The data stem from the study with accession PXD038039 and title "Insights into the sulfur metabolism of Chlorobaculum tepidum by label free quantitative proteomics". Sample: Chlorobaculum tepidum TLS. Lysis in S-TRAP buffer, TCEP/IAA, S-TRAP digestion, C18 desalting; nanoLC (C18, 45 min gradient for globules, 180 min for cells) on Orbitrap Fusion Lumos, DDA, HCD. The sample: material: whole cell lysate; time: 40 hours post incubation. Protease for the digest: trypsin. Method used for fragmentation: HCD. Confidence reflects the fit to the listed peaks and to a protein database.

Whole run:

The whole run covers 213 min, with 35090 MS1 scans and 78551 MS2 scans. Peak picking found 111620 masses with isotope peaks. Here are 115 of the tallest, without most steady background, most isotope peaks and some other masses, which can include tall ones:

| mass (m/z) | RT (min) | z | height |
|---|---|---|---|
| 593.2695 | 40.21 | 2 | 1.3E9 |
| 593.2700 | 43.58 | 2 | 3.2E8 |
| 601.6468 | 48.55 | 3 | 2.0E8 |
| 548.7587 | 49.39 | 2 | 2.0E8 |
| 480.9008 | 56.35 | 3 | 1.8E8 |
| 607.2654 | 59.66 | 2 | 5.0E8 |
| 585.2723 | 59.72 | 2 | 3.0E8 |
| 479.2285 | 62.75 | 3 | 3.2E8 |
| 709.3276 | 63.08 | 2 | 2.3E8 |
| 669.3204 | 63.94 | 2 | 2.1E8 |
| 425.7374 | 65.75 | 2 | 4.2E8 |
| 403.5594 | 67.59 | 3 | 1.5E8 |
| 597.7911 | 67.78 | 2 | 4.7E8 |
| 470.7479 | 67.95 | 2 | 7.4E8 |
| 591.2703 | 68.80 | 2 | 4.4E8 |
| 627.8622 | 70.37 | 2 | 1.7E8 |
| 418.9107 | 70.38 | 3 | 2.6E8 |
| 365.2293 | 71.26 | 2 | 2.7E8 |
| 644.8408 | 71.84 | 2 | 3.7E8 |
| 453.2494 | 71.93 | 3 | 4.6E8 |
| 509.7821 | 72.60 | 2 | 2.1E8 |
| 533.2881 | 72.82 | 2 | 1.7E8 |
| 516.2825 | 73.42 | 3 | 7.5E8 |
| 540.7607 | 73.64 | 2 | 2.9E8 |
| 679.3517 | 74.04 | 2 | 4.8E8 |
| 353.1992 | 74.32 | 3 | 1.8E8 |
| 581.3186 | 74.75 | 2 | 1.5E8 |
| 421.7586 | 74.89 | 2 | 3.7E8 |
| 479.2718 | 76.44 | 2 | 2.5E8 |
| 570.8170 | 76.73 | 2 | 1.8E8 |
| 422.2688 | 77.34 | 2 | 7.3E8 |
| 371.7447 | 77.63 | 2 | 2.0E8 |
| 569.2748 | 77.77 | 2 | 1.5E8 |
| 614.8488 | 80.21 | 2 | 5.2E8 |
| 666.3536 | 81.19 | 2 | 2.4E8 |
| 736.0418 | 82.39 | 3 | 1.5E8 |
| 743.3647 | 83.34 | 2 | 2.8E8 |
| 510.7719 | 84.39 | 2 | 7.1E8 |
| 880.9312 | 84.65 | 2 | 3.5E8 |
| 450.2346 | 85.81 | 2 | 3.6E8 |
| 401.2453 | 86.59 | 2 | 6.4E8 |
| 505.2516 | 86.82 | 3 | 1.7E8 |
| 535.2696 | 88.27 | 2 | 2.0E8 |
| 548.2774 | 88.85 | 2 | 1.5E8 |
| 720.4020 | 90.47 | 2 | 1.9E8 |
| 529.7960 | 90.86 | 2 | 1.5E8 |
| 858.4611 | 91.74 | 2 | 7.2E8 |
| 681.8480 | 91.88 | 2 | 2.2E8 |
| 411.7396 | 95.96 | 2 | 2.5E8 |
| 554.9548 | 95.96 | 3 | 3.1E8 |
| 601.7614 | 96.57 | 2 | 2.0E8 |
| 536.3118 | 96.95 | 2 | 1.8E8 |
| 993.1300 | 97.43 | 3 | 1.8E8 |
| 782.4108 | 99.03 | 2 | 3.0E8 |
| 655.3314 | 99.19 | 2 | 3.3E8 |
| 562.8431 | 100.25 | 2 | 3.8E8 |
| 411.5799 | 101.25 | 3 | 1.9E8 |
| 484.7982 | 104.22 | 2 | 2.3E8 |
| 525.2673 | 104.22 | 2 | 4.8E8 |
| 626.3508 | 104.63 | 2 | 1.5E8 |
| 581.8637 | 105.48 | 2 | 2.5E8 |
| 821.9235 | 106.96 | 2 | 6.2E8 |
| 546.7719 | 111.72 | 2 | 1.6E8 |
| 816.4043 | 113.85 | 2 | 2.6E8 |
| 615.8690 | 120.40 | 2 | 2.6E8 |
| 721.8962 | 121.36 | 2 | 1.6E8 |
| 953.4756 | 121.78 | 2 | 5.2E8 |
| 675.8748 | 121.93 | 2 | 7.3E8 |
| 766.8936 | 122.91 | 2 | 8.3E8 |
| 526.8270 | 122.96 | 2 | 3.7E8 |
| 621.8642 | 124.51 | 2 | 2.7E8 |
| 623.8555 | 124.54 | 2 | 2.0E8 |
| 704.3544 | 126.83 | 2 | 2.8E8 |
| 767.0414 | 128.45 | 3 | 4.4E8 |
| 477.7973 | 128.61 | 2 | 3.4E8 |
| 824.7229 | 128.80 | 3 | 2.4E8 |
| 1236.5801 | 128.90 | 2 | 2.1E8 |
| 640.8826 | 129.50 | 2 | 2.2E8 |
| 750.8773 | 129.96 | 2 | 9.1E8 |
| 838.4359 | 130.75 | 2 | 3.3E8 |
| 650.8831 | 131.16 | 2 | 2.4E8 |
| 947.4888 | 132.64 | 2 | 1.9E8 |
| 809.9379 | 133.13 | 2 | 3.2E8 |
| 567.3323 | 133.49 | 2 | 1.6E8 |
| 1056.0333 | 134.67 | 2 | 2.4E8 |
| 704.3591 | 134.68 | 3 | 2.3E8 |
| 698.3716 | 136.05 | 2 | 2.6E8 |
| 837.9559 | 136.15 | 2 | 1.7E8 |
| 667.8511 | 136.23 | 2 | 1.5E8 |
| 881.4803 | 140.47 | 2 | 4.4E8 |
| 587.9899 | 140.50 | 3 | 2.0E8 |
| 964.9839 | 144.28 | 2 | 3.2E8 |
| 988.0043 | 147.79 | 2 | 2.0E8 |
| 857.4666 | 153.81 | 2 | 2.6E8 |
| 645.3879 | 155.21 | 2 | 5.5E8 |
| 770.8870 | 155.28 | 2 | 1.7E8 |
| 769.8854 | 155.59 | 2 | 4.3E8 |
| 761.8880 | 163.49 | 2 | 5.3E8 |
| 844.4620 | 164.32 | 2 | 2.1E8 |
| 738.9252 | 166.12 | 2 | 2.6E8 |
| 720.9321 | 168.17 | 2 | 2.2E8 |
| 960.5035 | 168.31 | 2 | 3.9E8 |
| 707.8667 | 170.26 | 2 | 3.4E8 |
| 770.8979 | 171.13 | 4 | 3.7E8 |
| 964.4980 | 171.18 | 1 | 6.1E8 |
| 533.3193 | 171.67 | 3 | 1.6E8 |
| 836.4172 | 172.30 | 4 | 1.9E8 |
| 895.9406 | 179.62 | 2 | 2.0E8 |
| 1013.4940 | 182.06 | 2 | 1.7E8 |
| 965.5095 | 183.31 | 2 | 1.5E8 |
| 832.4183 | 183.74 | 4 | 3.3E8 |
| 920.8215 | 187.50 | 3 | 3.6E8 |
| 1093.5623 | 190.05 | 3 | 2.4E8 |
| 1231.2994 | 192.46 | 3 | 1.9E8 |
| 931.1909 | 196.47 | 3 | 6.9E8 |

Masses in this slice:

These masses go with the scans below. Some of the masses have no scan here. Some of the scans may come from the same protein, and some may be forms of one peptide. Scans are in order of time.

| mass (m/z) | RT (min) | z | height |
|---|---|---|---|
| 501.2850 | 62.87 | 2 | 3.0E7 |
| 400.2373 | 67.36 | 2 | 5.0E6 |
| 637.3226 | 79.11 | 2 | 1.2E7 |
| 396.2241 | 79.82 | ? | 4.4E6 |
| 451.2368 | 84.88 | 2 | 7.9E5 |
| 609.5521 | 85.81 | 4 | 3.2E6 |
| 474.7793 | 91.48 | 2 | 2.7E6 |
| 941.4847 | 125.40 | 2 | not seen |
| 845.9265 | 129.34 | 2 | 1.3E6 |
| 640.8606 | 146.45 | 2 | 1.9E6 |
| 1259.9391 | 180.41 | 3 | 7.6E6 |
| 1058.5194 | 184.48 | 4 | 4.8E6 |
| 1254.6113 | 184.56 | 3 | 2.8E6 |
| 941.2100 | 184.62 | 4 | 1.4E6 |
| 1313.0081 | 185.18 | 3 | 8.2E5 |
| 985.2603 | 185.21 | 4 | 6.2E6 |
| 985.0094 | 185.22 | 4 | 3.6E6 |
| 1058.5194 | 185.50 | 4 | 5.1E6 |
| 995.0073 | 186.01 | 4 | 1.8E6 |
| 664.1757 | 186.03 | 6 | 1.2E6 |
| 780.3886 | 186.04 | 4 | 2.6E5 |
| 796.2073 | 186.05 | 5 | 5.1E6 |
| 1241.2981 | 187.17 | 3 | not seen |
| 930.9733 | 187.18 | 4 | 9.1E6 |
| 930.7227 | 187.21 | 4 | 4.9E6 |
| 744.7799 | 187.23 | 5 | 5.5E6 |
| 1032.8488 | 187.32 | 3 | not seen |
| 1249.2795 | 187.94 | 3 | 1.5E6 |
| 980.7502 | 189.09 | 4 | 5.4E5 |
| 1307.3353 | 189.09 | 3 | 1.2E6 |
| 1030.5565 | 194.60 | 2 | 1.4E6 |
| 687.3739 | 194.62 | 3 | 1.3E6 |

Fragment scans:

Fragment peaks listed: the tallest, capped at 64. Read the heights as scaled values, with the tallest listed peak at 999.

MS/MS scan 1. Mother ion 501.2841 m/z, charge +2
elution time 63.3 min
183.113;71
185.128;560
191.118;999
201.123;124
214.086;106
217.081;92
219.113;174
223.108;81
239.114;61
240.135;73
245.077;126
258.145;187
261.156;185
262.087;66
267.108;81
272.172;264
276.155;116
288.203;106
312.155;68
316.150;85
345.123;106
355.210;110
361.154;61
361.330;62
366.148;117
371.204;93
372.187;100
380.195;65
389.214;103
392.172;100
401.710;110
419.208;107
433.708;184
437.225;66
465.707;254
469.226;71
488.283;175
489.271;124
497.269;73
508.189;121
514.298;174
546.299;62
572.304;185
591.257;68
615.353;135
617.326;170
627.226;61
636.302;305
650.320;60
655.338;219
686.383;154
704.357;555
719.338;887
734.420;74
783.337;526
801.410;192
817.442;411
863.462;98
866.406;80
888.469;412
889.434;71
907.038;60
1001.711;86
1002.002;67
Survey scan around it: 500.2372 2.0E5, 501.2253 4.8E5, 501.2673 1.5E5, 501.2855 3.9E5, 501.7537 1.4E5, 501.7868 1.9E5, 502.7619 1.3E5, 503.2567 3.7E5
Fragment ions:
185.128 b2+
704.357 y6+
817.442 y7+
261.156 y2+
488.283 y4+
617.326 y5+
389.214 y3+
372.187 y3-NH3+
371.204 y3-H2O+
316.150 int(SEV)
Top candidate: IALSEVQNK (0.99)
Likely also present: AFM[+15.9949]M[+15.9949]NVEK (2+), giving b2+ 219.113, y2+ 276.155, b3+ 366.148, b5+ 627.226, y5+ 636.302, y6+ 783.337

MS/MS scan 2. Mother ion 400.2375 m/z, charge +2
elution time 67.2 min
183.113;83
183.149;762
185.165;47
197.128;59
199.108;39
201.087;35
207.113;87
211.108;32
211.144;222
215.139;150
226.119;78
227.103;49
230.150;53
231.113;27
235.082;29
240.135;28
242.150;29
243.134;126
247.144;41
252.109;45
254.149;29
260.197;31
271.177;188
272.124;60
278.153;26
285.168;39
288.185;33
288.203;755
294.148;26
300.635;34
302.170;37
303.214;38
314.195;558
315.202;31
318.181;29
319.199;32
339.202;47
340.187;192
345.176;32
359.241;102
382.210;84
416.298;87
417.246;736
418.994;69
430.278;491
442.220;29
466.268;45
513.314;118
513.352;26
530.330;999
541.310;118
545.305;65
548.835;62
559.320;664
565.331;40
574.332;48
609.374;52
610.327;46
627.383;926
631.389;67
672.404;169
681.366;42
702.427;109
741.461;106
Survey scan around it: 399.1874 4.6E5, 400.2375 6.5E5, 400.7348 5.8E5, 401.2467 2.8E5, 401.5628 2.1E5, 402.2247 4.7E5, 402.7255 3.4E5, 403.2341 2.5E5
Fragment ions:
530.330 y4+
627.383 y5+
183.149 int(PI-CO)
288.203 y2+
417.246 y3+
314.195 y5++
211.144 int(PI)
340.187 int(PIE)
271.177 y2-NH3+
215.139 int(IE-CO)
243.134 int(IE)
609.374 y5-H2O+
242.150 a3+
Top candidate: TAPIEIR (0.70)
Likely also present: GAIEAAIR (2+), giving y3+ 359.241, y4+ 430.278, y5+ 559.320, y6+ 672.404

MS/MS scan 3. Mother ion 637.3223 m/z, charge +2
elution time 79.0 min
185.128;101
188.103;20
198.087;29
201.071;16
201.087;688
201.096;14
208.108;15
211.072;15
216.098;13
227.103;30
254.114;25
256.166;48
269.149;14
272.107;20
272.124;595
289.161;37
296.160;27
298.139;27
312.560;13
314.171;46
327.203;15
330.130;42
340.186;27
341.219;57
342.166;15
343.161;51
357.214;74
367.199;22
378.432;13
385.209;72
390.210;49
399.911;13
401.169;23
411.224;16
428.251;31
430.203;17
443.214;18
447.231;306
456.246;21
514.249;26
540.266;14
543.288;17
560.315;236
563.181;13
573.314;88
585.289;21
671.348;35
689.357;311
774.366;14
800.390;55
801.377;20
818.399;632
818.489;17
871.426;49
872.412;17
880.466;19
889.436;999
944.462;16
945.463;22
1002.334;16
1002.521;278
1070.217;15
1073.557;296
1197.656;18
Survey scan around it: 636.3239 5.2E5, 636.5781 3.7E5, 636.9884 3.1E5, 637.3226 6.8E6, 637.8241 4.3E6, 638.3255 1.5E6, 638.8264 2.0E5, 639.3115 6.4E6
Fragment ions:
889.436 y8+
201.087 b2+
818.399 y7+
272.124 b3+
689.357 y6+
447.231 y4+
1073.557 y10+
1002.521 y9+
560.315 y5+
185.128 int(AL)
357.214 a4+
385.209 b4+
800.390 y7-H2O+
871.426 y8-H2O+
390.210 y3+
256.166 int(ALA)
314.171 int(EAL)
330.130 int(AEE)
289.161 y2+
671.348 y6-H2O+
428.251 a5+
198.087 int(TN-H2O)
296.160 int(EAL-H2O)
254.114 b3-H2O+
367.199 b4-H2O+
585.289 b6+
456.246 b5+
188.103 int(TN-CO)
801.377 y7-NH3+
443.214 int(LAEE)
543.288 y5-NH3+
430.203 y4-NH3+
872.412 y8-NH3+
216.098 int(TN)
Top candidate: AEALAEELGTNR (0.99)

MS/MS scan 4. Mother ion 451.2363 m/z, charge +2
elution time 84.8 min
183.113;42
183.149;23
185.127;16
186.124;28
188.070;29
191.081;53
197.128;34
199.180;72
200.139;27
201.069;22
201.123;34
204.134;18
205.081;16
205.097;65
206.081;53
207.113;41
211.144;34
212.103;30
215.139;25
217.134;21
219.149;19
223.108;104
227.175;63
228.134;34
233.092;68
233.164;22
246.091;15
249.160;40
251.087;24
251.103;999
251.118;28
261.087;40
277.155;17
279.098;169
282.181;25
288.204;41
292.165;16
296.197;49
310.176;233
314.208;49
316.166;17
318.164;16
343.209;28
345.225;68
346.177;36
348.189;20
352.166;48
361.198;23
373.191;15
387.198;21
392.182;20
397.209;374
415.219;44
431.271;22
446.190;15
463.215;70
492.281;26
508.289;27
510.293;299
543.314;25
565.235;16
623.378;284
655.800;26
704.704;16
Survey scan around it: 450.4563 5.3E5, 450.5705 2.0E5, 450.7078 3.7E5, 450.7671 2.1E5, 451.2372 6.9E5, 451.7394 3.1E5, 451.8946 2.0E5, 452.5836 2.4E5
Fragment ions:
251.103 a2+
397.209 y3+
510.293 y4+
623.378 y5+
310.176 y2+
279.098 b2+
199.180 int(II-CO)
227.175 int(II)
296.197 int(IIS-H2O)
314.208 int(IIS)
183.113 int(IS-H2O)
249.160 int(YI-CO)
261.087 b2-H2O+
201.123 int(IS)
492.281 y4-H2O+
392.182 b3+
277.155 int(YI)
292.165 y2-H2O+
Top candidate: DYIISYK (0.99)

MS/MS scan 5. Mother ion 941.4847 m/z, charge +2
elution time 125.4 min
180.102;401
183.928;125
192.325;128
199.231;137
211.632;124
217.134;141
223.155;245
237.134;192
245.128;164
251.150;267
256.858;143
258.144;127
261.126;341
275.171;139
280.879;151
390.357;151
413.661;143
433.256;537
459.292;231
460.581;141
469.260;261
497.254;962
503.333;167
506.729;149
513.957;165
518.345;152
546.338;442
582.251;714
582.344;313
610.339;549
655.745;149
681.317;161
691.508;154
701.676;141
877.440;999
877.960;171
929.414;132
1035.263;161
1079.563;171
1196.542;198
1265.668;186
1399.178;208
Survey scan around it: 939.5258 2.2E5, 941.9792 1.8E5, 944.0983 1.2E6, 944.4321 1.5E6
Fragment ions:
261.126 b2+
459.292 y4+
1265.668 y12+
1079.563 y10+
275.171 y2+
258.144 y2-NH3+
Top candidate: LM[+15.9949]EGAVSVSYAAVELAQK (0.90)

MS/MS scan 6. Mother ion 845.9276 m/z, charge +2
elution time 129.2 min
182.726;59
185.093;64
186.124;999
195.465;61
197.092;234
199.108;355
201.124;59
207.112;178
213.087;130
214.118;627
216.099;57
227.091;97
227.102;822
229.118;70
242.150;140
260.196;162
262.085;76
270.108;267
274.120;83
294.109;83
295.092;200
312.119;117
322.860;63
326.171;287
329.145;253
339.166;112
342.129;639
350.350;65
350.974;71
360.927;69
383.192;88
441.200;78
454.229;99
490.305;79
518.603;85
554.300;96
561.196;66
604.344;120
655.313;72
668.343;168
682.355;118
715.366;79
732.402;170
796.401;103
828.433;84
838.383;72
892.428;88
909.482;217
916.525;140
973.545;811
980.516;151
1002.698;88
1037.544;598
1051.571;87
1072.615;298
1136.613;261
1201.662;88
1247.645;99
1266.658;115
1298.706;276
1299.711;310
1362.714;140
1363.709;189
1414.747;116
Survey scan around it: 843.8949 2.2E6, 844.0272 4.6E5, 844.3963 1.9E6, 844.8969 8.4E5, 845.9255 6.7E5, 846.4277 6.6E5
Fragment ions:
186.124 a2+
973.545 y9-CH4SO+
342.129 int(DPE)
214.118 b2+
1037.544 y9+
1299.711 y12-CH4SO+ isotope
1072.615 y10-CH4SO+
326.171 int(PEV)
1298.706 y12-CH4SO+
1136.613 y10+
329.145 b3+
197.092 b2-NH3+
909.482 y7+
1363.709 y12+ isotope
732.402 y6-CH4SO+
668.343 y5+
260.196 y2+
980.516 y8+
916.525 y8-CH4SO+
242.150 int(GAL)
1362.714 y12+
604.344 y5-CH4SO+
312.119 b3-NH3+
796.401 y6+
1247.645 y11-H2O+
454.229 int(PEVGA)
554.300 y4+
383.192 int(PEVG)
1201.662 y11-CH4SO+
490.305 y4-CH4SO+
441.200 int(VDPE)
Top candidate: NVDPEVGALQNM[+15.9949]FLK (0.99)

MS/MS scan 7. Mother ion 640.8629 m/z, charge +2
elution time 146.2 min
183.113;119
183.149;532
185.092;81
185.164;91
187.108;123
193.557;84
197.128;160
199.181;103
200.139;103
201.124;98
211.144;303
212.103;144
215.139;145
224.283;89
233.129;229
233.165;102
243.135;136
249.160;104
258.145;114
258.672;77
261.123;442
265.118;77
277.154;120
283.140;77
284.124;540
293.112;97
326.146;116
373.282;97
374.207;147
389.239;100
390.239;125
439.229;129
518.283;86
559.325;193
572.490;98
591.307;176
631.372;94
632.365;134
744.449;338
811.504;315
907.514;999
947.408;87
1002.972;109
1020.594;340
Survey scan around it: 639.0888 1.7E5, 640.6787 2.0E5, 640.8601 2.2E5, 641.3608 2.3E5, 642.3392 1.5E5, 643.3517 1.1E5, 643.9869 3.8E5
Fragment ions:
907.514 y7+
261.123 b2+
1020.594 y8+
744.449 y6+
233.129 a2+
559.325 y9++
374.207 b3+
390.239 int(IYI)
258.145 y2-H2O+
389.239 y3+
631.372 y5+
518.283 y4+
Top candidate: YPIYILELEK (0.99)

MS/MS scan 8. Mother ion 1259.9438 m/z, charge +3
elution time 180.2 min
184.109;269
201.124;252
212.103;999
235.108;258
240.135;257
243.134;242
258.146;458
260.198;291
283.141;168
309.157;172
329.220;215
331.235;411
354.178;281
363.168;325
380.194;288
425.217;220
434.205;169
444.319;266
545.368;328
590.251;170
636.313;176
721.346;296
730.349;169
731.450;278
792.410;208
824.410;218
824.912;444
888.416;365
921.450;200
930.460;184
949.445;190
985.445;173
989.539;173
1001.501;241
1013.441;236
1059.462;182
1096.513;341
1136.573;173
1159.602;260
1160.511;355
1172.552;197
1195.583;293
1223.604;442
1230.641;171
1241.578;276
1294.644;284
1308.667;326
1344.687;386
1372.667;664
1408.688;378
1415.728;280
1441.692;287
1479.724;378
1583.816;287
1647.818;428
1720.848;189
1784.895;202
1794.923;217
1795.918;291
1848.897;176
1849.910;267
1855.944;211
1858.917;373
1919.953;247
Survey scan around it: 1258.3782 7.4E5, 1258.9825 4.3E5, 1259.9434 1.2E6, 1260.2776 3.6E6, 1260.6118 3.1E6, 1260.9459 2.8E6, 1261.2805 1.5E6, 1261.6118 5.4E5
Fragment ions:
212.103 int(PN)
1372.667 b13+
258.146 b3+
1223.604 y10+
1647.818 y15+
331.235 y3+
1344.687 y12-CH4SO+
1408.688 y12+
1479.724 y13+
1858.917 y17+
1160.511 b11+
1096.513 b11-CH4SO+
545.368 y5+
1308.667 b13-CH4SO+
721.346 b14-H2O++
1195.583 b12-CH4SO+
1795.918 y17-CH4SO+ isotope
260.198 y2+
380.194 int(APNP)
1583.816 y15-CH4SO+
1441.692 b14-H2O+
1294.644 y11+
354.178 int(NPAA)
1415.728 y13-CH4SO+
731.450 y6+
1241.578 b12-H2O+
184.109 int(PN-CO)
1849.910 b17+ isotope
444.319 y4+
1159.602 y10-CH4SO+
235.108 int(SF)
240.135 b3-H2O+
201.124 b2+
1919.953 b18+
243.134 int(LE)
1013.441 b10+
425.217 int(PAANA)
824.410 y15++
1794.923 y17-CH4SO+
1855.944 b18-CH4SO+
792.410 y15-CH4SO++
1784.895 b17-CH4SO+
921.450 y17-NH3++
949.445 b10-CH4SO+
1848.897 b17+
985.445 a10+
1136.573 y9+
989.539 y8+
309.157 int(PNP)
1230.641 y11-CH4SO+
730.349 b14++
283.141 int(APN)
Top candidate: SIGVAEM[+15.9949]DGHFVISFLEAPNPAANASM[+15.9949]EEWTLALK (0.99)

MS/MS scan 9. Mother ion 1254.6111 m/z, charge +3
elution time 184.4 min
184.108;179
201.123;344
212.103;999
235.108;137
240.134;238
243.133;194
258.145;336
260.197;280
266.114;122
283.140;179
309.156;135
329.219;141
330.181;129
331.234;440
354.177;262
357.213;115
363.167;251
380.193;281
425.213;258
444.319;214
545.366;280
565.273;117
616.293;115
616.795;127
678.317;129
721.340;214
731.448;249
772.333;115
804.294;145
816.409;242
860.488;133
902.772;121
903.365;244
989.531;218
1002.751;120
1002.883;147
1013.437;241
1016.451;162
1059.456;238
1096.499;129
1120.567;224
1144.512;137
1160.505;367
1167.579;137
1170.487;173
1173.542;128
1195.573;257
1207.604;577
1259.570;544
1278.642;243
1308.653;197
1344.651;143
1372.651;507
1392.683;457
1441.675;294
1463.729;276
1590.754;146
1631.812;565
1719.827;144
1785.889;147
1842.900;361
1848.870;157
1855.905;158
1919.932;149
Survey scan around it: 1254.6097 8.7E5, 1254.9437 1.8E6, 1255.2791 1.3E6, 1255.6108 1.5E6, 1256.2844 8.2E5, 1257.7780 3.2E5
Compared with scan 8, this peptide measures about 16.00 Da lighter. Recurring here: scan 8's b17+, b18+, y2+, y3+, y4+, y5+, y6+ and y8+. Shifted by that mass: that scan's y9+ to 1120.567, y10+ to 1207.604, y11+ to 1278.642, y12+ to 1392.683, y13+ to 1463.729.
Fragment ions:
212.103 int(PN)
1207.604 y10+
1631.812 y15+
1259.570 b12+
1372.651 b13+
1392.683 y12+
331.234 y3+
1160.505 b11+
1842.900 y17+
201.123 b2+
258.145 b3+
1441.675 b14-H2O+
380.193 int(APNP)
260.197 y2+
545.366 y5+
1463.729 y13+
354.177 int(NPAA)
425.213 int(PAANA)
1195.573 b12-CH4SO+
731.448 y6+
1278.642 y11+
816.409 y15++
1013.437 b10+
240.134 b3-H2O+
1120.567 y9+
989.531 y8+
444.319 y4+
721.340 b14-H2O++
1308.653 b13-CH4SO+
243.133 int(LE)
184.108 int(PN-CO)
283.140 int(APN)
1848.870 b17+
1919.932 b18+
1719.827 b16+
329.219 a4+
235.108 int(SF)
309.156 int(PNP)
860.488 y7+
1096.499 b11-CH4SO+
565.273 int(PNPAAN)
357.213 b4+
Top candidate: SIGVAEM[+15.9949]DGHFVISFLEAPNPAANASMEEWTLALK (0.99)

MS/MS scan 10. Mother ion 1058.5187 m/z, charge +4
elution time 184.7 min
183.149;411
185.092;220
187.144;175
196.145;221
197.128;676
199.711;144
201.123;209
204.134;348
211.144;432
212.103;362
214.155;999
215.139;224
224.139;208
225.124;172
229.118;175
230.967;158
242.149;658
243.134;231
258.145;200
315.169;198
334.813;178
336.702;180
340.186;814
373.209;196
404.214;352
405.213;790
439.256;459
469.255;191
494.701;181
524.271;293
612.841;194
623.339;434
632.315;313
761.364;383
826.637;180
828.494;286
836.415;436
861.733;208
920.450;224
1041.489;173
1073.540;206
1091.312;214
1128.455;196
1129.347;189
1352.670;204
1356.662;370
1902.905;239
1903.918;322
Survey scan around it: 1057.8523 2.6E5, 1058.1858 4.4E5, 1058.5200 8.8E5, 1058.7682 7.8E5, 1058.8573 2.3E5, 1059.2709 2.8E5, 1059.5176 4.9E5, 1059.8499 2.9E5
Fragment ions:
1356.662 b13+
1903.918 b18+
201.123 b2+
258.145 b3+
373.209 y4+
Top candidate: SIGVAEMDGHFVISFLEAPNPAANASM[+15.9949]EEWTLALKNPVSA via the M+1 peak (0.40); SIGVAEMDGHFVISFLEAPNPAANASMEEW[+15.9949]TLALKNPVSA via the M+1 peak (0.10)
Same sequence; the site is what is uncertain.

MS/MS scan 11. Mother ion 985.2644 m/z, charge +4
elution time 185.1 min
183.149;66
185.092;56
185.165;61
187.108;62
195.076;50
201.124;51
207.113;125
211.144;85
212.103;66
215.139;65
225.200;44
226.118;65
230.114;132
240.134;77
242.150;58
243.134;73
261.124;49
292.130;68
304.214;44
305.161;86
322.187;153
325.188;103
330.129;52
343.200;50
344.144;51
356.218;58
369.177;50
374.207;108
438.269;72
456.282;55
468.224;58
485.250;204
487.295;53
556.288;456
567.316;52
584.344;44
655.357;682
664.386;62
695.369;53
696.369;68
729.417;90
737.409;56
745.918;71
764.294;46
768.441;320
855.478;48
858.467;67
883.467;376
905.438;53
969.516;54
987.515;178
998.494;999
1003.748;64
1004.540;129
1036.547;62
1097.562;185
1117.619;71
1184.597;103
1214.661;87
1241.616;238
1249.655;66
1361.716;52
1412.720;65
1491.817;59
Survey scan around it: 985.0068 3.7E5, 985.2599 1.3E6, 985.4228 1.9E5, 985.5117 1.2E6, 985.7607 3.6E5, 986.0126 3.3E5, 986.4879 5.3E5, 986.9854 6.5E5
Fragment ions:
998.494 y8+
655.357 y5+
556.288 y4+
883.467 y7+
768.441 y6+
1241.616 y11+
485.250 y3+
1097.562 y9+
987.515 b8-NH3+
322.187 y2+
230.114 b2+
1004.540 b8+
374.207 int(YPI)
325.188 b3-H2O+
1184.597 y10+
729.417 int(PIYILE)
305.161 y2-NH3+
211.144 int(PI)
243.134 int(LE)
438.269 b4-H2O+
745.918 b12++
696.369 b6-H2O+ isotope
292.130 int(SFG)
858.467 b14-NH3++
183.149 int(PI-CO)
212.103 b2-H2O+
215.139 int(TL)
187.108 int(SV)
242.150 int(LQ)
356.218 int(ILE)
468.224 y3-NH3+
737.409 b12-NH3++
456.282 b4+
695.369 b6-H2O+
487.295 int(PIYI)
567.316 b5-NH3+
330.129 int(VDD)
344.144 int(DDI)
343.200 b3+
261.124 int(YP)
584.344 b5+
Top candidate: QTLLQEKYPIYILELEKEETSFGSVDDIVAYFR via the M+1 peak (0.99)

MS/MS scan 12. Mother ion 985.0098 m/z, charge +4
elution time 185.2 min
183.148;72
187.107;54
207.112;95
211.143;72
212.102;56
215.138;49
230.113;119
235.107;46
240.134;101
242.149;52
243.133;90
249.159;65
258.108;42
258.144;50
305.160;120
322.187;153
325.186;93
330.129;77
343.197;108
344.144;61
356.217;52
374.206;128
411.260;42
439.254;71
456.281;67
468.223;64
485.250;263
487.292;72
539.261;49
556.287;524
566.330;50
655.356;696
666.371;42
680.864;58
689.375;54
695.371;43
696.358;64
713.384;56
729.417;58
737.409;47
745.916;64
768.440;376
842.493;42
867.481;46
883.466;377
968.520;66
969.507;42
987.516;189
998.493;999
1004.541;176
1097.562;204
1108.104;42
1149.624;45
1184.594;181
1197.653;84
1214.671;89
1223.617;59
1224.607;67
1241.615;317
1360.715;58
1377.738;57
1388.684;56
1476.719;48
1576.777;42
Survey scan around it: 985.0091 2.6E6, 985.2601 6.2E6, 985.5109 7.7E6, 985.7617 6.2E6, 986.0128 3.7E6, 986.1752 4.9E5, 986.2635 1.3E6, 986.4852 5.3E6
Fragment ions:
998.493 y8+
655.356 y5+
556.287 y4+
883.466 y7+
768.440 y6+
1241.615 y11+
485.250 y3+
1097.562 y9+
987.516 b8-NH3+
1184.594 y10+
1004.541 b8+
322.187 y2+
374.206 int(YPI)
305.160 y2-NH3+
230.113 b2+
343.197 b3+
240.134 int(EK-H2O)
207.112 int(SF-CO)
325.186 b3-H2O+
243.133 int(LE)
1214.671 b10+
1197.653 b10-NH3+
330.129 int(VDD)
487.292 int(PIYI)
183.148 int(PI-CO)
211.143 int(PI)
439.254 b4-NH3+
456.281 b4+
745.916 b12++
468.223 y3-NH3+
696.358 b6-NH3+
344.144 int(DDI)
680.864 b11-NH3++
729.417 int(PIYILE)
1360.715 b11-NH3+
1377.738 b11+
1388.684 y12+
212.102 b2-H2O+
713.384 b6+
689.375 b11++
187.107 int(SV)
242.149 int(LQ)
356.217 int(ILE)
258.144 int(EK)
566.330 b5-H2O+
215.138 int(TL)
539.261 y4-NH3+
737.409 b12-NH3++
235.107 int(SF)
695.371 b6-H2O+
1108.104 b18-NH3++
258.108 int(QE)
1576.777 y14+
Top candidate: QTLLQEKYPIYILELEKEETSFGSVDDIVAYFR (0.99)

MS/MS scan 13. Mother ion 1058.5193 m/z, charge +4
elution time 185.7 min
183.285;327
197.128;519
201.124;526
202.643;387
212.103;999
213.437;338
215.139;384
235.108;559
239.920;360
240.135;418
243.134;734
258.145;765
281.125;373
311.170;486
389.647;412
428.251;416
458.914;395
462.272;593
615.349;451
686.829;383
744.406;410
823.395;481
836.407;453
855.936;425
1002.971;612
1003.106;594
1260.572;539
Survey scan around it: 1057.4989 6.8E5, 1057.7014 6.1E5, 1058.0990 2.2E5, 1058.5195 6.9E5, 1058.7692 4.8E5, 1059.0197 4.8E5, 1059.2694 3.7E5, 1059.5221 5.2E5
Fragment ions:
258.145 b3+
201.124 b2+
311.170 int(NPV)
615.349 y6+
240.135 b3-H2O+
428.251 b5+
686.829 b13++
Top candidate: SIGVAEM[+15.9949]DGHFVISFLEAPNPAANASMEEWTLALKNPVSA via the M+1 peak (0.45); SIGVAEMDGHFVISFLEAPNPAANASM[+15.9949]EEWTLALKNPVSA via the M+1 peak (0.10)
Same sequence; the site is what is uncertain.

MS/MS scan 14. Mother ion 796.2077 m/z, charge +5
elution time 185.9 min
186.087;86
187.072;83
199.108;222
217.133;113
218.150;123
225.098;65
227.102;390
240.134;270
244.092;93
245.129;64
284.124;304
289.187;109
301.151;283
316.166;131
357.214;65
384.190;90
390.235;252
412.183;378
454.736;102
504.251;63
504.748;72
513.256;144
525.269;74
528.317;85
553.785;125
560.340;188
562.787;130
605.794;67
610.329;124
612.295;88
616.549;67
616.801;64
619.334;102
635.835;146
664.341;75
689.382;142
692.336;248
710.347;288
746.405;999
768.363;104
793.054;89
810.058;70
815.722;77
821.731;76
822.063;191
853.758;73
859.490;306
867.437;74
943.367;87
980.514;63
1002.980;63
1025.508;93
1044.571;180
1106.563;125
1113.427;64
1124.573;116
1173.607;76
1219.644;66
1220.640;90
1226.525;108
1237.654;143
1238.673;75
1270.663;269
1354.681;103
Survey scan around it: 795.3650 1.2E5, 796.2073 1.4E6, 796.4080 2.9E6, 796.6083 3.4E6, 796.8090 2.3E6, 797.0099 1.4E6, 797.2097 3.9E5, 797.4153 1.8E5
Fragment ions:
746.405 y8+
227.102 int(PE)
412.183 int(PEGQ)
859.490 y9+
284.124 int(PEG)
710.347 b6+
240.134 b2-H2O+
1270.663 y13+
390.235 y4+
692.336 b6-H2O+
199.108 int(PE-CO)
560.340 y6+
1044.571 y11+
635.835 y13++
513.256 b9++
1237.654 b11+
689.382 y7+
316.166 int(PFA)
562.787 b10++
553.785 b10-H2O++
1106.563 b10-H2O+
610.329 b11-H2O++
218.150 y2+
1124.573 b10+
217.133 int(PF-CO)
289.187 y3+
619.334 b11++
244.092 int(GEG)
1025.508 b9+
1220.640 b11-NH3+
186.087 int(GQ)
528.317 int(PFAVL)
187.072 int(GE)
1173.607 y12+
525.269 int(PEGQI)
504.748 b9-NH3++
1219.644 b11-H2O+
225.098 int(SH)
357.214 b3+
245.129 int(PF)
504.251 b9-H2O++
Top candidate: EKVESHPFAVLIGEFDHYGHTSLLPEGQIGEGITAAK (0.90)

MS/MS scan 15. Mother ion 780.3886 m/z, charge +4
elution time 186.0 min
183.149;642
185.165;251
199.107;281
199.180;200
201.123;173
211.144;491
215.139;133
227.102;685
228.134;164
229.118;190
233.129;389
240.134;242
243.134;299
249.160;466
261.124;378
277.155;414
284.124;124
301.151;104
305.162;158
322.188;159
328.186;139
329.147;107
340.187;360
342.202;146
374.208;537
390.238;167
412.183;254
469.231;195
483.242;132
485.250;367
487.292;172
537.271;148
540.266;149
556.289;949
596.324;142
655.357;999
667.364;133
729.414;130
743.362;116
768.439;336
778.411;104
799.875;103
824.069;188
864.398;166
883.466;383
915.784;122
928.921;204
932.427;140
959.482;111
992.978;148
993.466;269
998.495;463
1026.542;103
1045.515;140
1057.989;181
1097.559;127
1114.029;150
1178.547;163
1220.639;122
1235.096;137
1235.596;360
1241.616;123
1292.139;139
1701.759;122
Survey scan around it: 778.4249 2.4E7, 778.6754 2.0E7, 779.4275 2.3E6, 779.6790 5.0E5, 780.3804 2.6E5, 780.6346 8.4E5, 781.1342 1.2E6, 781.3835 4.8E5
Against scan 12, this peptide measures about 818.48 Da lighter. Shared peaks include scan 12's y3+, y4+, y5+, y6+, y7+, y8+, y9+ and y11+.
Fragment ions:
655.357 y5+
556.289 y4+
183.149 int(PI-CO)
374.208 b3+
211.144 int(PI)
249.160 int(IY-CO)
998.495 y8+
277.155 int(IY)
233.129 a2+
883.466 y7+
261.124 b2+
485.250 y3+
1235.596 y21++ isotope
768.439 y6+
243.134 int(LE)
928.921 y16++
229.118 int(DI)
201.123 int(DI-CO)
487.292 int(PIYI)
390.238 int(IYI)
864.398 y15++
1178.547 y20++
322.188 y2+
305.162 y2-NH3+
1114.029 y19++
537.271 b4+
328.186 y5++
1235.096 y21++
215.139 int(LE-CO)
729.414 int(PIYILE)
1097.559 y9+
1241.616 y11+
915.784 y23+++
Top candidate: YPIYILELEKEETSFGSVDDIVAYFR plus a sodium ion in place of a proton (+21.982 Da), site not determined (0.90)

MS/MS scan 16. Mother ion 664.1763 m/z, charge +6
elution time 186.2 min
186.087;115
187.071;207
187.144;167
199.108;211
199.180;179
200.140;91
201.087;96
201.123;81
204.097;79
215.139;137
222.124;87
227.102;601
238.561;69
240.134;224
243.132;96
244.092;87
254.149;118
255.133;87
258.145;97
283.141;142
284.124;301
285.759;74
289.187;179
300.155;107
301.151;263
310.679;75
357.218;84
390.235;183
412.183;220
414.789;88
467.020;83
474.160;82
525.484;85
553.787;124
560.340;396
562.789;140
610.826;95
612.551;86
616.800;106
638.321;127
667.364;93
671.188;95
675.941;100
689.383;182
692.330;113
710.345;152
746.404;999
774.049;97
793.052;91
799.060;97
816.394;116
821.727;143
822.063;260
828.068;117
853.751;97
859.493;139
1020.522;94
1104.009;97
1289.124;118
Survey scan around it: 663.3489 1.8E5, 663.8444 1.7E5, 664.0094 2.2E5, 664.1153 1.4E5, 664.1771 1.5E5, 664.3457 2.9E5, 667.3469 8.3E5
Fragment ions:
746.404 y8+
560.340 y6+
284.124 int(PEG)
240.134 b2-H2O+
412.183 int(PEGQ)
390.235 y4+
689.383 y7+
289.187 y3+
710.345 b6+
562.789 b10++
859.493 y9+
553.787 b10-H2O++
1289.124 b23-NH3++
692.330 b6-H2O+
300.155 int(IGE)
258.145 b2+
667.364 b12-NH3++
200.140 y2-H2O+
244.092 int(GEG)
201.123 y2-NH3+
Top candidate: EKVESHPFAVLIGEFDHYGHTSLLPEGQIGEGITAAK via the M+3 peak (0.90)

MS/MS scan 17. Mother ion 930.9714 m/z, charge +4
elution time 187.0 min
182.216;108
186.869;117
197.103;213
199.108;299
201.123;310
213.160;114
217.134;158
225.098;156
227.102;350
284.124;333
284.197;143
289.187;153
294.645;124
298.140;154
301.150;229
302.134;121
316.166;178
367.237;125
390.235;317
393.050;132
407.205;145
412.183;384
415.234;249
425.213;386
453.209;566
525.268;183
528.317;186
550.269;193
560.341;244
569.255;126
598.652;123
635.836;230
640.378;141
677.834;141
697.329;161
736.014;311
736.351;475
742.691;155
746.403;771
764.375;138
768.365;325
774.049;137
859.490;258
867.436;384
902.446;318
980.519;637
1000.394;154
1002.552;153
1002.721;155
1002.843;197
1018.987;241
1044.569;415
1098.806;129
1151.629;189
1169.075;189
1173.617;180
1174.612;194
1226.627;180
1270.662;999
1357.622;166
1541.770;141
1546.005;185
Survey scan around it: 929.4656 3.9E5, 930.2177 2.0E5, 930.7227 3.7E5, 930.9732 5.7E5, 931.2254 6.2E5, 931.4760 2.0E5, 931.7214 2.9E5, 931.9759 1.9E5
Fragment ions:
1270.662 y13+
746.403 y8+
980.519 b9+
453.209 b4+
1044.569 y11+
425.213 b8-H2O++
412.183 int(PEGQ)
867.436 b8+
227.102 int(PE)
284.124 int(PEG)
768.365 b7+
390.235 y4+
201.123 a2+
199.108 int(PE-CO)
859.490 y9+
415.234 int(PFAV)
560.341 y6+
635.836 y13++
197.103 int(SH-CO)
1174.612 y12+ isotope
1169.075 b21++
528.317 int(PFAVL)
525.268 int(PEGQI)
1173.617 y12+
316.166 int(PFA)
697.329 b6+
225.098 int(SH)
298.140 b3-H2O+
289.187 y3+
284.197 int(AVL)
1541.770 b14+
213.160 int(VL)
Top candidate: VESHPFAVLIGEFDHYGHTSLLPEGQIGEGITAAK via the M+1 peak (0.90)

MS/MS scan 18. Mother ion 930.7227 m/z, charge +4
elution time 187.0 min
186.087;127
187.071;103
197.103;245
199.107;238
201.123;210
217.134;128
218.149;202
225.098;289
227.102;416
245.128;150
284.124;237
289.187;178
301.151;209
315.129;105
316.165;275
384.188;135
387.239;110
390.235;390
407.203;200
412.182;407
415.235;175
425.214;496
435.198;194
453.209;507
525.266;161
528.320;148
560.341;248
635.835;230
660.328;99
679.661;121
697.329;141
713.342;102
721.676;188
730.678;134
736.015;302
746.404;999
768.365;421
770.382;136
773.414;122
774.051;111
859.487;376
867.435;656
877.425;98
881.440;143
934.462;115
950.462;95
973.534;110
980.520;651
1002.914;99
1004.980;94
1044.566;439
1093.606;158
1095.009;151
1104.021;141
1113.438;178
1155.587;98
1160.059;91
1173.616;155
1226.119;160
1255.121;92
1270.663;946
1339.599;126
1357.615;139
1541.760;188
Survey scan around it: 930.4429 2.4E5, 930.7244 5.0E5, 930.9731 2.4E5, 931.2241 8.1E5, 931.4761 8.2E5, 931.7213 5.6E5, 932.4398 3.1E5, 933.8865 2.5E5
Compared with scan 14, this peptide measures about 257.14 Da lighter. Shared peaks include scan 14's y4+, y6+, y8+, y9+, y11+, y12+, y13+ and y13++. Shifted by that mass: that scan's b6+ to 453.209 (b4+ here), b9+ to 768.365 (b7+ here), b10+ to 867.435 (b8+ here), b11+ to 980.520 (b9+ here).
Fragment ions:
746.404 y8+
1270.663 y13+
867.435 b8+
980.520 b9+
453.209 b4+
425.214 b8-H2O++
1044.566 y11+
768.365 b7+
227.102 int(PE)
412.182 int(PEGQ)
390.235 y4+
859.487 y9+
225.098 int(SH)
316.165 int(PFA)
560.341 y6+
197.103 int(SH-CO)
199.107 int(PE-CO)
284.124 int(PEG)
635.835 y13++
201.123 a2+
218.149 y2+
435.198 b4-H2O+
1541.760 b14+
289.187 y3+
415.235 int(PFAV)
525.266 int(PEGQI)
1093.606 b10+
1173.616 y12+
245.128 int(PF)
528.320 int(PFAVL)
697.329 b6+
217.134 int(PF-CO)
186.087 int(GQ)
315.129 int(EGQ)
187.071 int(GE)
1160.059 b21-H2O++
Top candidate: VESHPFAVLIGEFDHYGHTSLLPEGQIGEGITAAK (0.90)

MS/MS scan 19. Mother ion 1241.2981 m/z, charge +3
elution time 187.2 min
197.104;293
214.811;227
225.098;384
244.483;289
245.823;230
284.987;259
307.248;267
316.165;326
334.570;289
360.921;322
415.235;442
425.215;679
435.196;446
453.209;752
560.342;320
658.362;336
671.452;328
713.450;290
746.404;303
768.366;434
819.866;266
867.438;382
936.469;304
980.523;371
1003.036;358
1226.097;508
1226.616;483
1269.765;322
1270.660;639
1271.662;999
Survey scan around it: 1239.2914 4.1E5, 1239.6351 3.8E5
Fragment ions:
1271.662 y13+ isotope
453.209 b4+
425.215 b8-H2O++
1270.660 y13+
435.196 b4-H2O+
415.235 int(PFAV)
768.366 b7+
867.438 b8+
980.523 b9+
316.165 int(PFA)
560.342 y6+
746.404 y8+
Top candidate: VESHPFAVLIGEFDHYGHTSLLPEGQIGEGITAAK via the M+2 peak (0.60)

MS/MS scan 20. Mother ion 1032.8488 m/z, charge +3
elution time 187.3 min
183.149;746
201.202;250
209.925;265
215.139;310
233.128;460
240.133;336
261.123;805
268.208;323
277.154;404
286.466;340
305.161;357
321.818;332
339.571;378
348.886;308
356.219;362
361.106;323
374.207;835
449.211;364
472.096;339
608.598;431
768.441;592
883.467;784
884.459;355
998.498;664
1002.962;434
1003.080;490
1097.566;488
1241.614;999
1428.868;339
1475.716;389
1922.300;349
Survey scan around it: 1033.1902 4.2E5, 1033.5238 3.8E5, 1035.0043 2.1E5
Compared with scan 15, the neutral mass is about 22.00 Da lighter. The peaks in common include that scan's b2+, b3+, y6+, y7+, y8+, y9+ and y11+.
Fragment ions:
1241.614 y11+
374.207 b3+
261.123 b2+
883.467 y7+
998.498 y8+
768.441 y6+
1097.566 y9+
233.128 a2+
277.154 int(IY)
1475.716 y13+
356.219 int(ILE)
305.161 y2-NH3+
Top candidate: YPIYILELEKEETSFGSVDDIVAYFR (0.90)

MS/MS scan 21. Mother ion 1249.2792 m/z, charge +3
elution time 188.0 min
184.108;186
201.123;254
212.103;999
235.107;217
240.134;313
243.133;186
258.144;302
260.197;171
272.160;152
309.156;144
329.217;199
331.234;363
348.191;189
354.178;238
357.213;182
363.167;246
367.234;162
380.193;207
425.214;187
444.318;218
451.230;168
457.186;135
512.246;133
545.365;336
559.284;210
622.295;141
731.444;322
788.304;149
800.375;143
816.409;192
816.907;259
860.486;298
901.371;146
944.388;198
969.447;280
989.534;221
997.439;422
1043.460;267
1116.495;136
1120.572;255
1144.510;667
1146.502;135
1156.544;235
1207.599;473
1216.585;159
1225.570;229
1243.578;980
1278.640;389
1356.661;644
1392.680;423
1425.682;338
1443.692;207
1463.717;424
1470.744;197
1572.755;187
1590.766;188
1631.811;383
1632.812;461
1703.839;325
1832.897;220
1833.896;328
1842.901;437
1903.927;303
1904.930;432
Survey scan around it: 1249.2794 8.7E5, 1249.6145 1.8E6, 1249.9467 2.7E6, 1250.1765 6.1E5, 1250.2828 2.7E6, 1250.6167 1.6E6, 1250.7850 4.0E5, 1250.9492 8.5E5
Relative to scan 9, the neutral mass is about 16.00 Da lighter. Recurring here: that scan's y9+, y10+, y11+, y12+, y13+, y15+, y15++ and y17+. Shifted by that mass: scan 9's b10+ to 997.439, b11+ to 1144.510, b12+ to 1243.578, b13+ to 1356.661, b16+ to 1703.839.
Fragment ions:
212.103 int(PN)
1243.578 b12+
1144.510 b11+
1356.661 b13+
1207.599 y10+
1632.812 y15+ isotope
1842.901 y17+
1904.930 b18+ isotope
1463.717 y13+
1392.680 y12+
997.439 b10+
1278.640 y11+
1631.811 y15+
331.234 y3+
1425.682 b14-H2O+
545.365 y5+
1833.896 b17+ isotope
1703.839 b16+
731.444 y6+
240.134 b3-H2O+
1903.927 b18+
258.144 b3+
860.486 y7+
969.447 a10+
816.907 y15++ isotope
1120.572 y9+
201.123 b2+
354.178 int(NPAA)
1225.570 b12-H2O+
989.534 y8+
1832.897 b17+
444.318 y4+
235.107 int(SF)
380.193 int(APNP)
1443.692 b14+
329.217 a4+
816.409 y15++
348.191 int(ISF)
1590.766 b15+
425.214 int(PAANA)
1572.755 b15-H2O+
243.133 int(LE)
184.108 int(PN-CO)
357.213 b4+
260.197 y2+
451.230 int(PNPAA)
309.156 int(PNP)
622.295 b12++
457.186 int(DGHF)
512.246 int(PAANAS)
Top candidate: SIGVAEMDGHFVISFLEAPNPAANASMEEWTLALK (0.99)

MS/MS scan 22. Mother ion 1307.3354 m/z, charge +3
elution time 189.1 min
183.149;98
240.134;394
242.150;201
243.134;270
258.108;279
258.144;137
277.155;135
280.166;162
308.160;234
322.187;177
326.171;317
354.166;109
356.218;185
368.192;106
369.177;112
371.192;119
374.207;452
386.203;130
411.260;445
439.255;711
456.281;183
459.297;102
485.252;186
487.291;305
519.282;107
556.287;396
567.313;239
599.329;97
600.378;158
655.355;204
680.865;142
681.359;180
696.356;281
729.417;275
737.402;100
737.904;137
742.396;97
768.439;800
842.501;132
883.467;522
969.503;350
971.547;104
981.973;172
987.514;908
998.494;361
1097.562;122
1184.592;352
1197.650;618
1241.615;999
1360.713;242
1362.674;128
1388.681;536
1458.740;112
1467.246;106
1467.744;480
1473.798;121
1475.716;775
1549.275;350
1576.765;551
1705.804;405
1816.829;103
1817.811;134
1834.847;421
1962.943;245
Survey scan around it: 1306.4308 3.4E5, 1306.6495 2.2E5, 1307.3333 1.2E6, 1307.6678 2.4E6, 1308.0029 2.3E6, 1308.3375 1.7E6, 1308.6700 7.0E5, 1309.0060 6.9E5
Relative to scan 12, the neutral mass is about 17.03 Da lighter. Recurring here: that scan's y6+, y7+, y8+, y9+, y10+, y11+, y12+ and y14+. Moved by the same mass: that scan's b3+ to 326.171, b4+ to 439.255, b6+ to 696.356, b8+ to 987.514, b10+ to 1197.650.
Fragment ions:
1241.615 y11+
987.514 b8+
768.439 y6+
1475.716 y13+
439.255 b4+
1197.650 b10+
1576.765 y14+
1388.681 y12+
883.467 y7+
374.207 int(YPI)
411.260 a4+
1834.847 y16+
1705.804 y15+
556.287 y4+
240.134 int(EK-H2O)
998.494 y8+
1184.592 y10+
969.503 b8-H2O+
326.171 b3+
487.291 int(PIYI)
696.356 b6+
258.108 int(QE)
729.417 int(PIYILE)
243.134 int(LE)
1962.943 y17+
1360.713 b11+
567.313 b5+
308.160 b3-H2O+
655.355 y5+
242.150 int(LQ)
485.252 y3+
356.218 int(ILE)
456.281 int(TLLQ)
322.187 y2+
981.973 y17++
600.378 int(PIYIL)
680.865 b11++
737.904 b12++ isotope
258.144 int(EK)
277.155 int(IY)
1817.811 y16-NH3+
386.203 int(QEK)
1097.562 y9+
1473.798 b12+
371.192 int(LQE)
1458.740 y25-NH3++
519.282 int(YILE)
1467.246 y25++
368.192 int(QEK-H2O)
1816.829 y16-H2O+
737.402 b12++
599.329 b10++
Top candidate: [-17.0265]-QTLLQEKYPIYILELEKEETSFGSVDDIVAYFR (0.99)

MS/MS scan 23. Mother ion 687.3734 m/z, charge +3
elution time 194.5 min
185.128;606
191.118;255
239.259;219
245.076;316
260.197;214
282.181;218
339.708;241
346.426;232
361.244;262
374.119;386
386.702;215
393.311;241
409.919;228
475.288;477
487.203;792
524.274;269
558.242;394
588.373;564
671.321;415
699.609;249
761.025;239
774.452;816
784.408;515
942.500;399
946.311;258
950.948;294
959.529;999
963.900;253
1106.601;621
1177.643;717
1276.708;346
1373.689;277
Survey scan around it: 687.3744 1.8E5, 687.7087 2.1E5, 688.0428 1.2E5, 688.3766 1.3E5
Fragment ions:
959.529 y8+
774.452 y6+
487.203 int(IDEE)
1177.643 y10+
1106.601 y9+
185.128 b2+
588.373 y5+
784.408 b7+
475.288 y4+
671.321 b6+
942.500 y8-NH3+
374.119 int(DEE)
1276.708 y11+
245.076 int(DE)
524.274 b5-H2O+
361.244 y3+
260.197 y2+
Top candidate: AIIDEELVAFGQWLNTLK (0.99)

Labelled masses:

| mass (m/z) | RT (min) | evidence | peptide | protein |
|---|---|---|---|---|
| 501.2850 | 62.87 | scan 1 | IALSEVQNK | hemA |
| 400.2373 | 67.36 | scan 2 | TAPIEIR (uncertain) | hemA, if the peptide is right |
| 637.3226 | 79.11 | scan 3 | AEALAEELGTNR | hemA |
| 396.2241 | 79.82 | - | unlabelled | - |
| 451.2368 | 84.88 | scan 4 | DYIISYK | hemA |
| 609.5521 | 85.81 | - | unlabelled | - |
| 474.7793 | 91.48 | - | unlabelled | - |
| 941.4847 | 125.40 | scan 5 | LM[+15.9949]EGAVSVSYAAVELAQK | hemA |
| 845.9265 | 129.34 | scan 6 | NVDPEVGALQNM[+15.9949]FLK | hemA |
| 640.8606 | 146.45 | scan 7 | YPIYILELEK | Uncharacterized protein (Q8KAM5) |
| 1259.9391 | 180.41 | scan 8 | SIGVAEM[+15.9949]DGHFVISFLEAPNPAANASM[+15.9949]EEWTLALK | Uncharacterized protein (Q8KAM5) |
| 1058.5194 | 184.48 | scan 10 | SIGVAEMDGHFVISFLEAPNPAANASM[+15.9949]EEWTLALKNPVSA via the M+1 peak (only a guess) | Uncharacterized protein (Q8KAM5), if the peptide is right |
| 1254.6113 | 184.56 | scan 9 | SIGVAEM[+15.9949]DGHFVISFLEAPNPAANASMEEWTLALK | Uncharacterized protein (Q8KAM5) |
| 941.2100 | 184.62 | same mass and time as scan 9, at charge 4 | SIGVAEM[+15.9949]DGHFVISFLEAPNPAANASMEEWTLALK | Uncharacterized protein (Q8KAM5) |
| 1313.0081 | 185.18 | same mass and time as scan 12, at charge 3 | QTLLQEKYPIYILELEKEETSFGSVDDIVAYFR | Uncharacterized protein (Q8KAM5) |
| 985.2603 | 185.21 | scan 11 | QTLLQEKYPIYILELEKEETSFGSVDDIVAYFR via the M+1 peak | Uncharacterized protein (Q8KAM5) |
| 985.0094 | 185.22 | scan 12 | QTLLQEKYPIYILELEKEETSFGSVDDIVAYFR | Uncharacterized protein (Q8KAM5) |
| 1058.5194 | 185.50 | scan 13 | SIGVAEM[+15.9949]DGHFVISFLEAPNPAANASMEEWTLALKNPVSA via the M+1 peak (only a guess) | Uncharacterized protein (Q8KAM5), if the peptide is right |
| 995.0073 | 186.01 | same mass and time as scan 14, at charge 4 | EKVESHPFAVLIGEFDHYGHTSLLPEGQIGEGITAAK | Uncharacterized protein (Q8KAM5) |
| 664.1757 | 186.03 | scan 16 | EKVESHPFAVLIGEFDHYGHTSLLPEGQIGEGITAAK via the M+3 peak | Uncharacterized protein (Q8KAM5) |
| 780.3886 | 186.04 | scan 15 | YPIYILELEKEETSFGSVDDIVAYFR with a sodium ion in place of a proton (+21.982 Da); the site is not settled | Uncharacterized protein (Q8KAM5) |
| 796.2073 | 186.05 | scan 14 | EKVESHPFAVLIGEFDHYGHTSLLPEGQIGEGITAAK | Uncharacterized protein (Q8KAM5) |
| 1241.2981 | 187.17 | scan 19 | VESHPFAVLIGEFDHYGHTSLLPEGQIGEGITAAK via the M+2 peak (uncertain) | Uncharacterized protein (Q8KAM5), if the peptide is right |
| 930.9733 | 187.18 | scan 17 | VESHPFAVLIGEFDHYGHTSLLPEGQIGEGITAAK via the M+1 peak | Uncharacterized protein (Q8KAM5) |
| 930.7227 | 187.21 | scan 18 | VESHPFAVLIGEFDHYGHTSLLPEGQIGEGITAAK | Uncharacterized protein (Q8KAM5) |
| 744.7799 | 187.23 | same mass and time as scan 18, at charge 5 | VESHPFAVLIGEFDHYGHTSLLPEGQIGEGITAAK | Uncharacterized protein (Q8KAM5) |
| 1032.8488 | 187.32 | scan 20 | YPIYILELEKEETSFGSVDDIVAYFR | Uncharacterized protein (Q8KAM5) |
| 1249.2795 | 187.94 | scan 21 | SIGVAEMDGHFVISFLEAPNPAANASMEEWTLALK | Uncharacterized protein (Q8KAM5) |
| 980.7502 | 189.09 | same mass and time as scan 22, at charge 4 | [-17.0265]-QTLLQEKYPIYILELEKEETSFGSVDDIVAYFR | Uncharacterized protein (Q8KAM5) |
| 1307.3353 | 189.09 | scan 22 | [-17.0265]-QTLLQEKYPIYILELEKEETSFGSVDDIVAYFR | Uncharacterized protein (Q8KAM5) |
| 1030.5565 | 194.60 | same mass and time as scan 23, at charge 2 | AIIDEELVAFGQWLNTLK | hemA |
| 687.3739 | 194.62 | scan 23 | AIIDEELVAFGQWLNTLK | hemA |

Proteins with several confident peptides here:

- Scans 1, 3, 4, 5, 6 and 23: 6 peptides of Glutamyl-tRNA reductase (hemA, Q93ST4). These scans cover residues 21-29, 71-77, 158-175, 219-230, 285-299 and 324-341 of its 426 residues. Scan 2 may belong here too.
- Scans 7, 8, 9, 11, 12, 14, 15, 16, 17, 18, 20, 21 and 22: 6 peptides of Uncharacterized protein (CT2131, Q8KAM5). These scans cover residues 18-87 and 109-143 of its 148 residues. Scans 10, 13 and 19 may belong here too.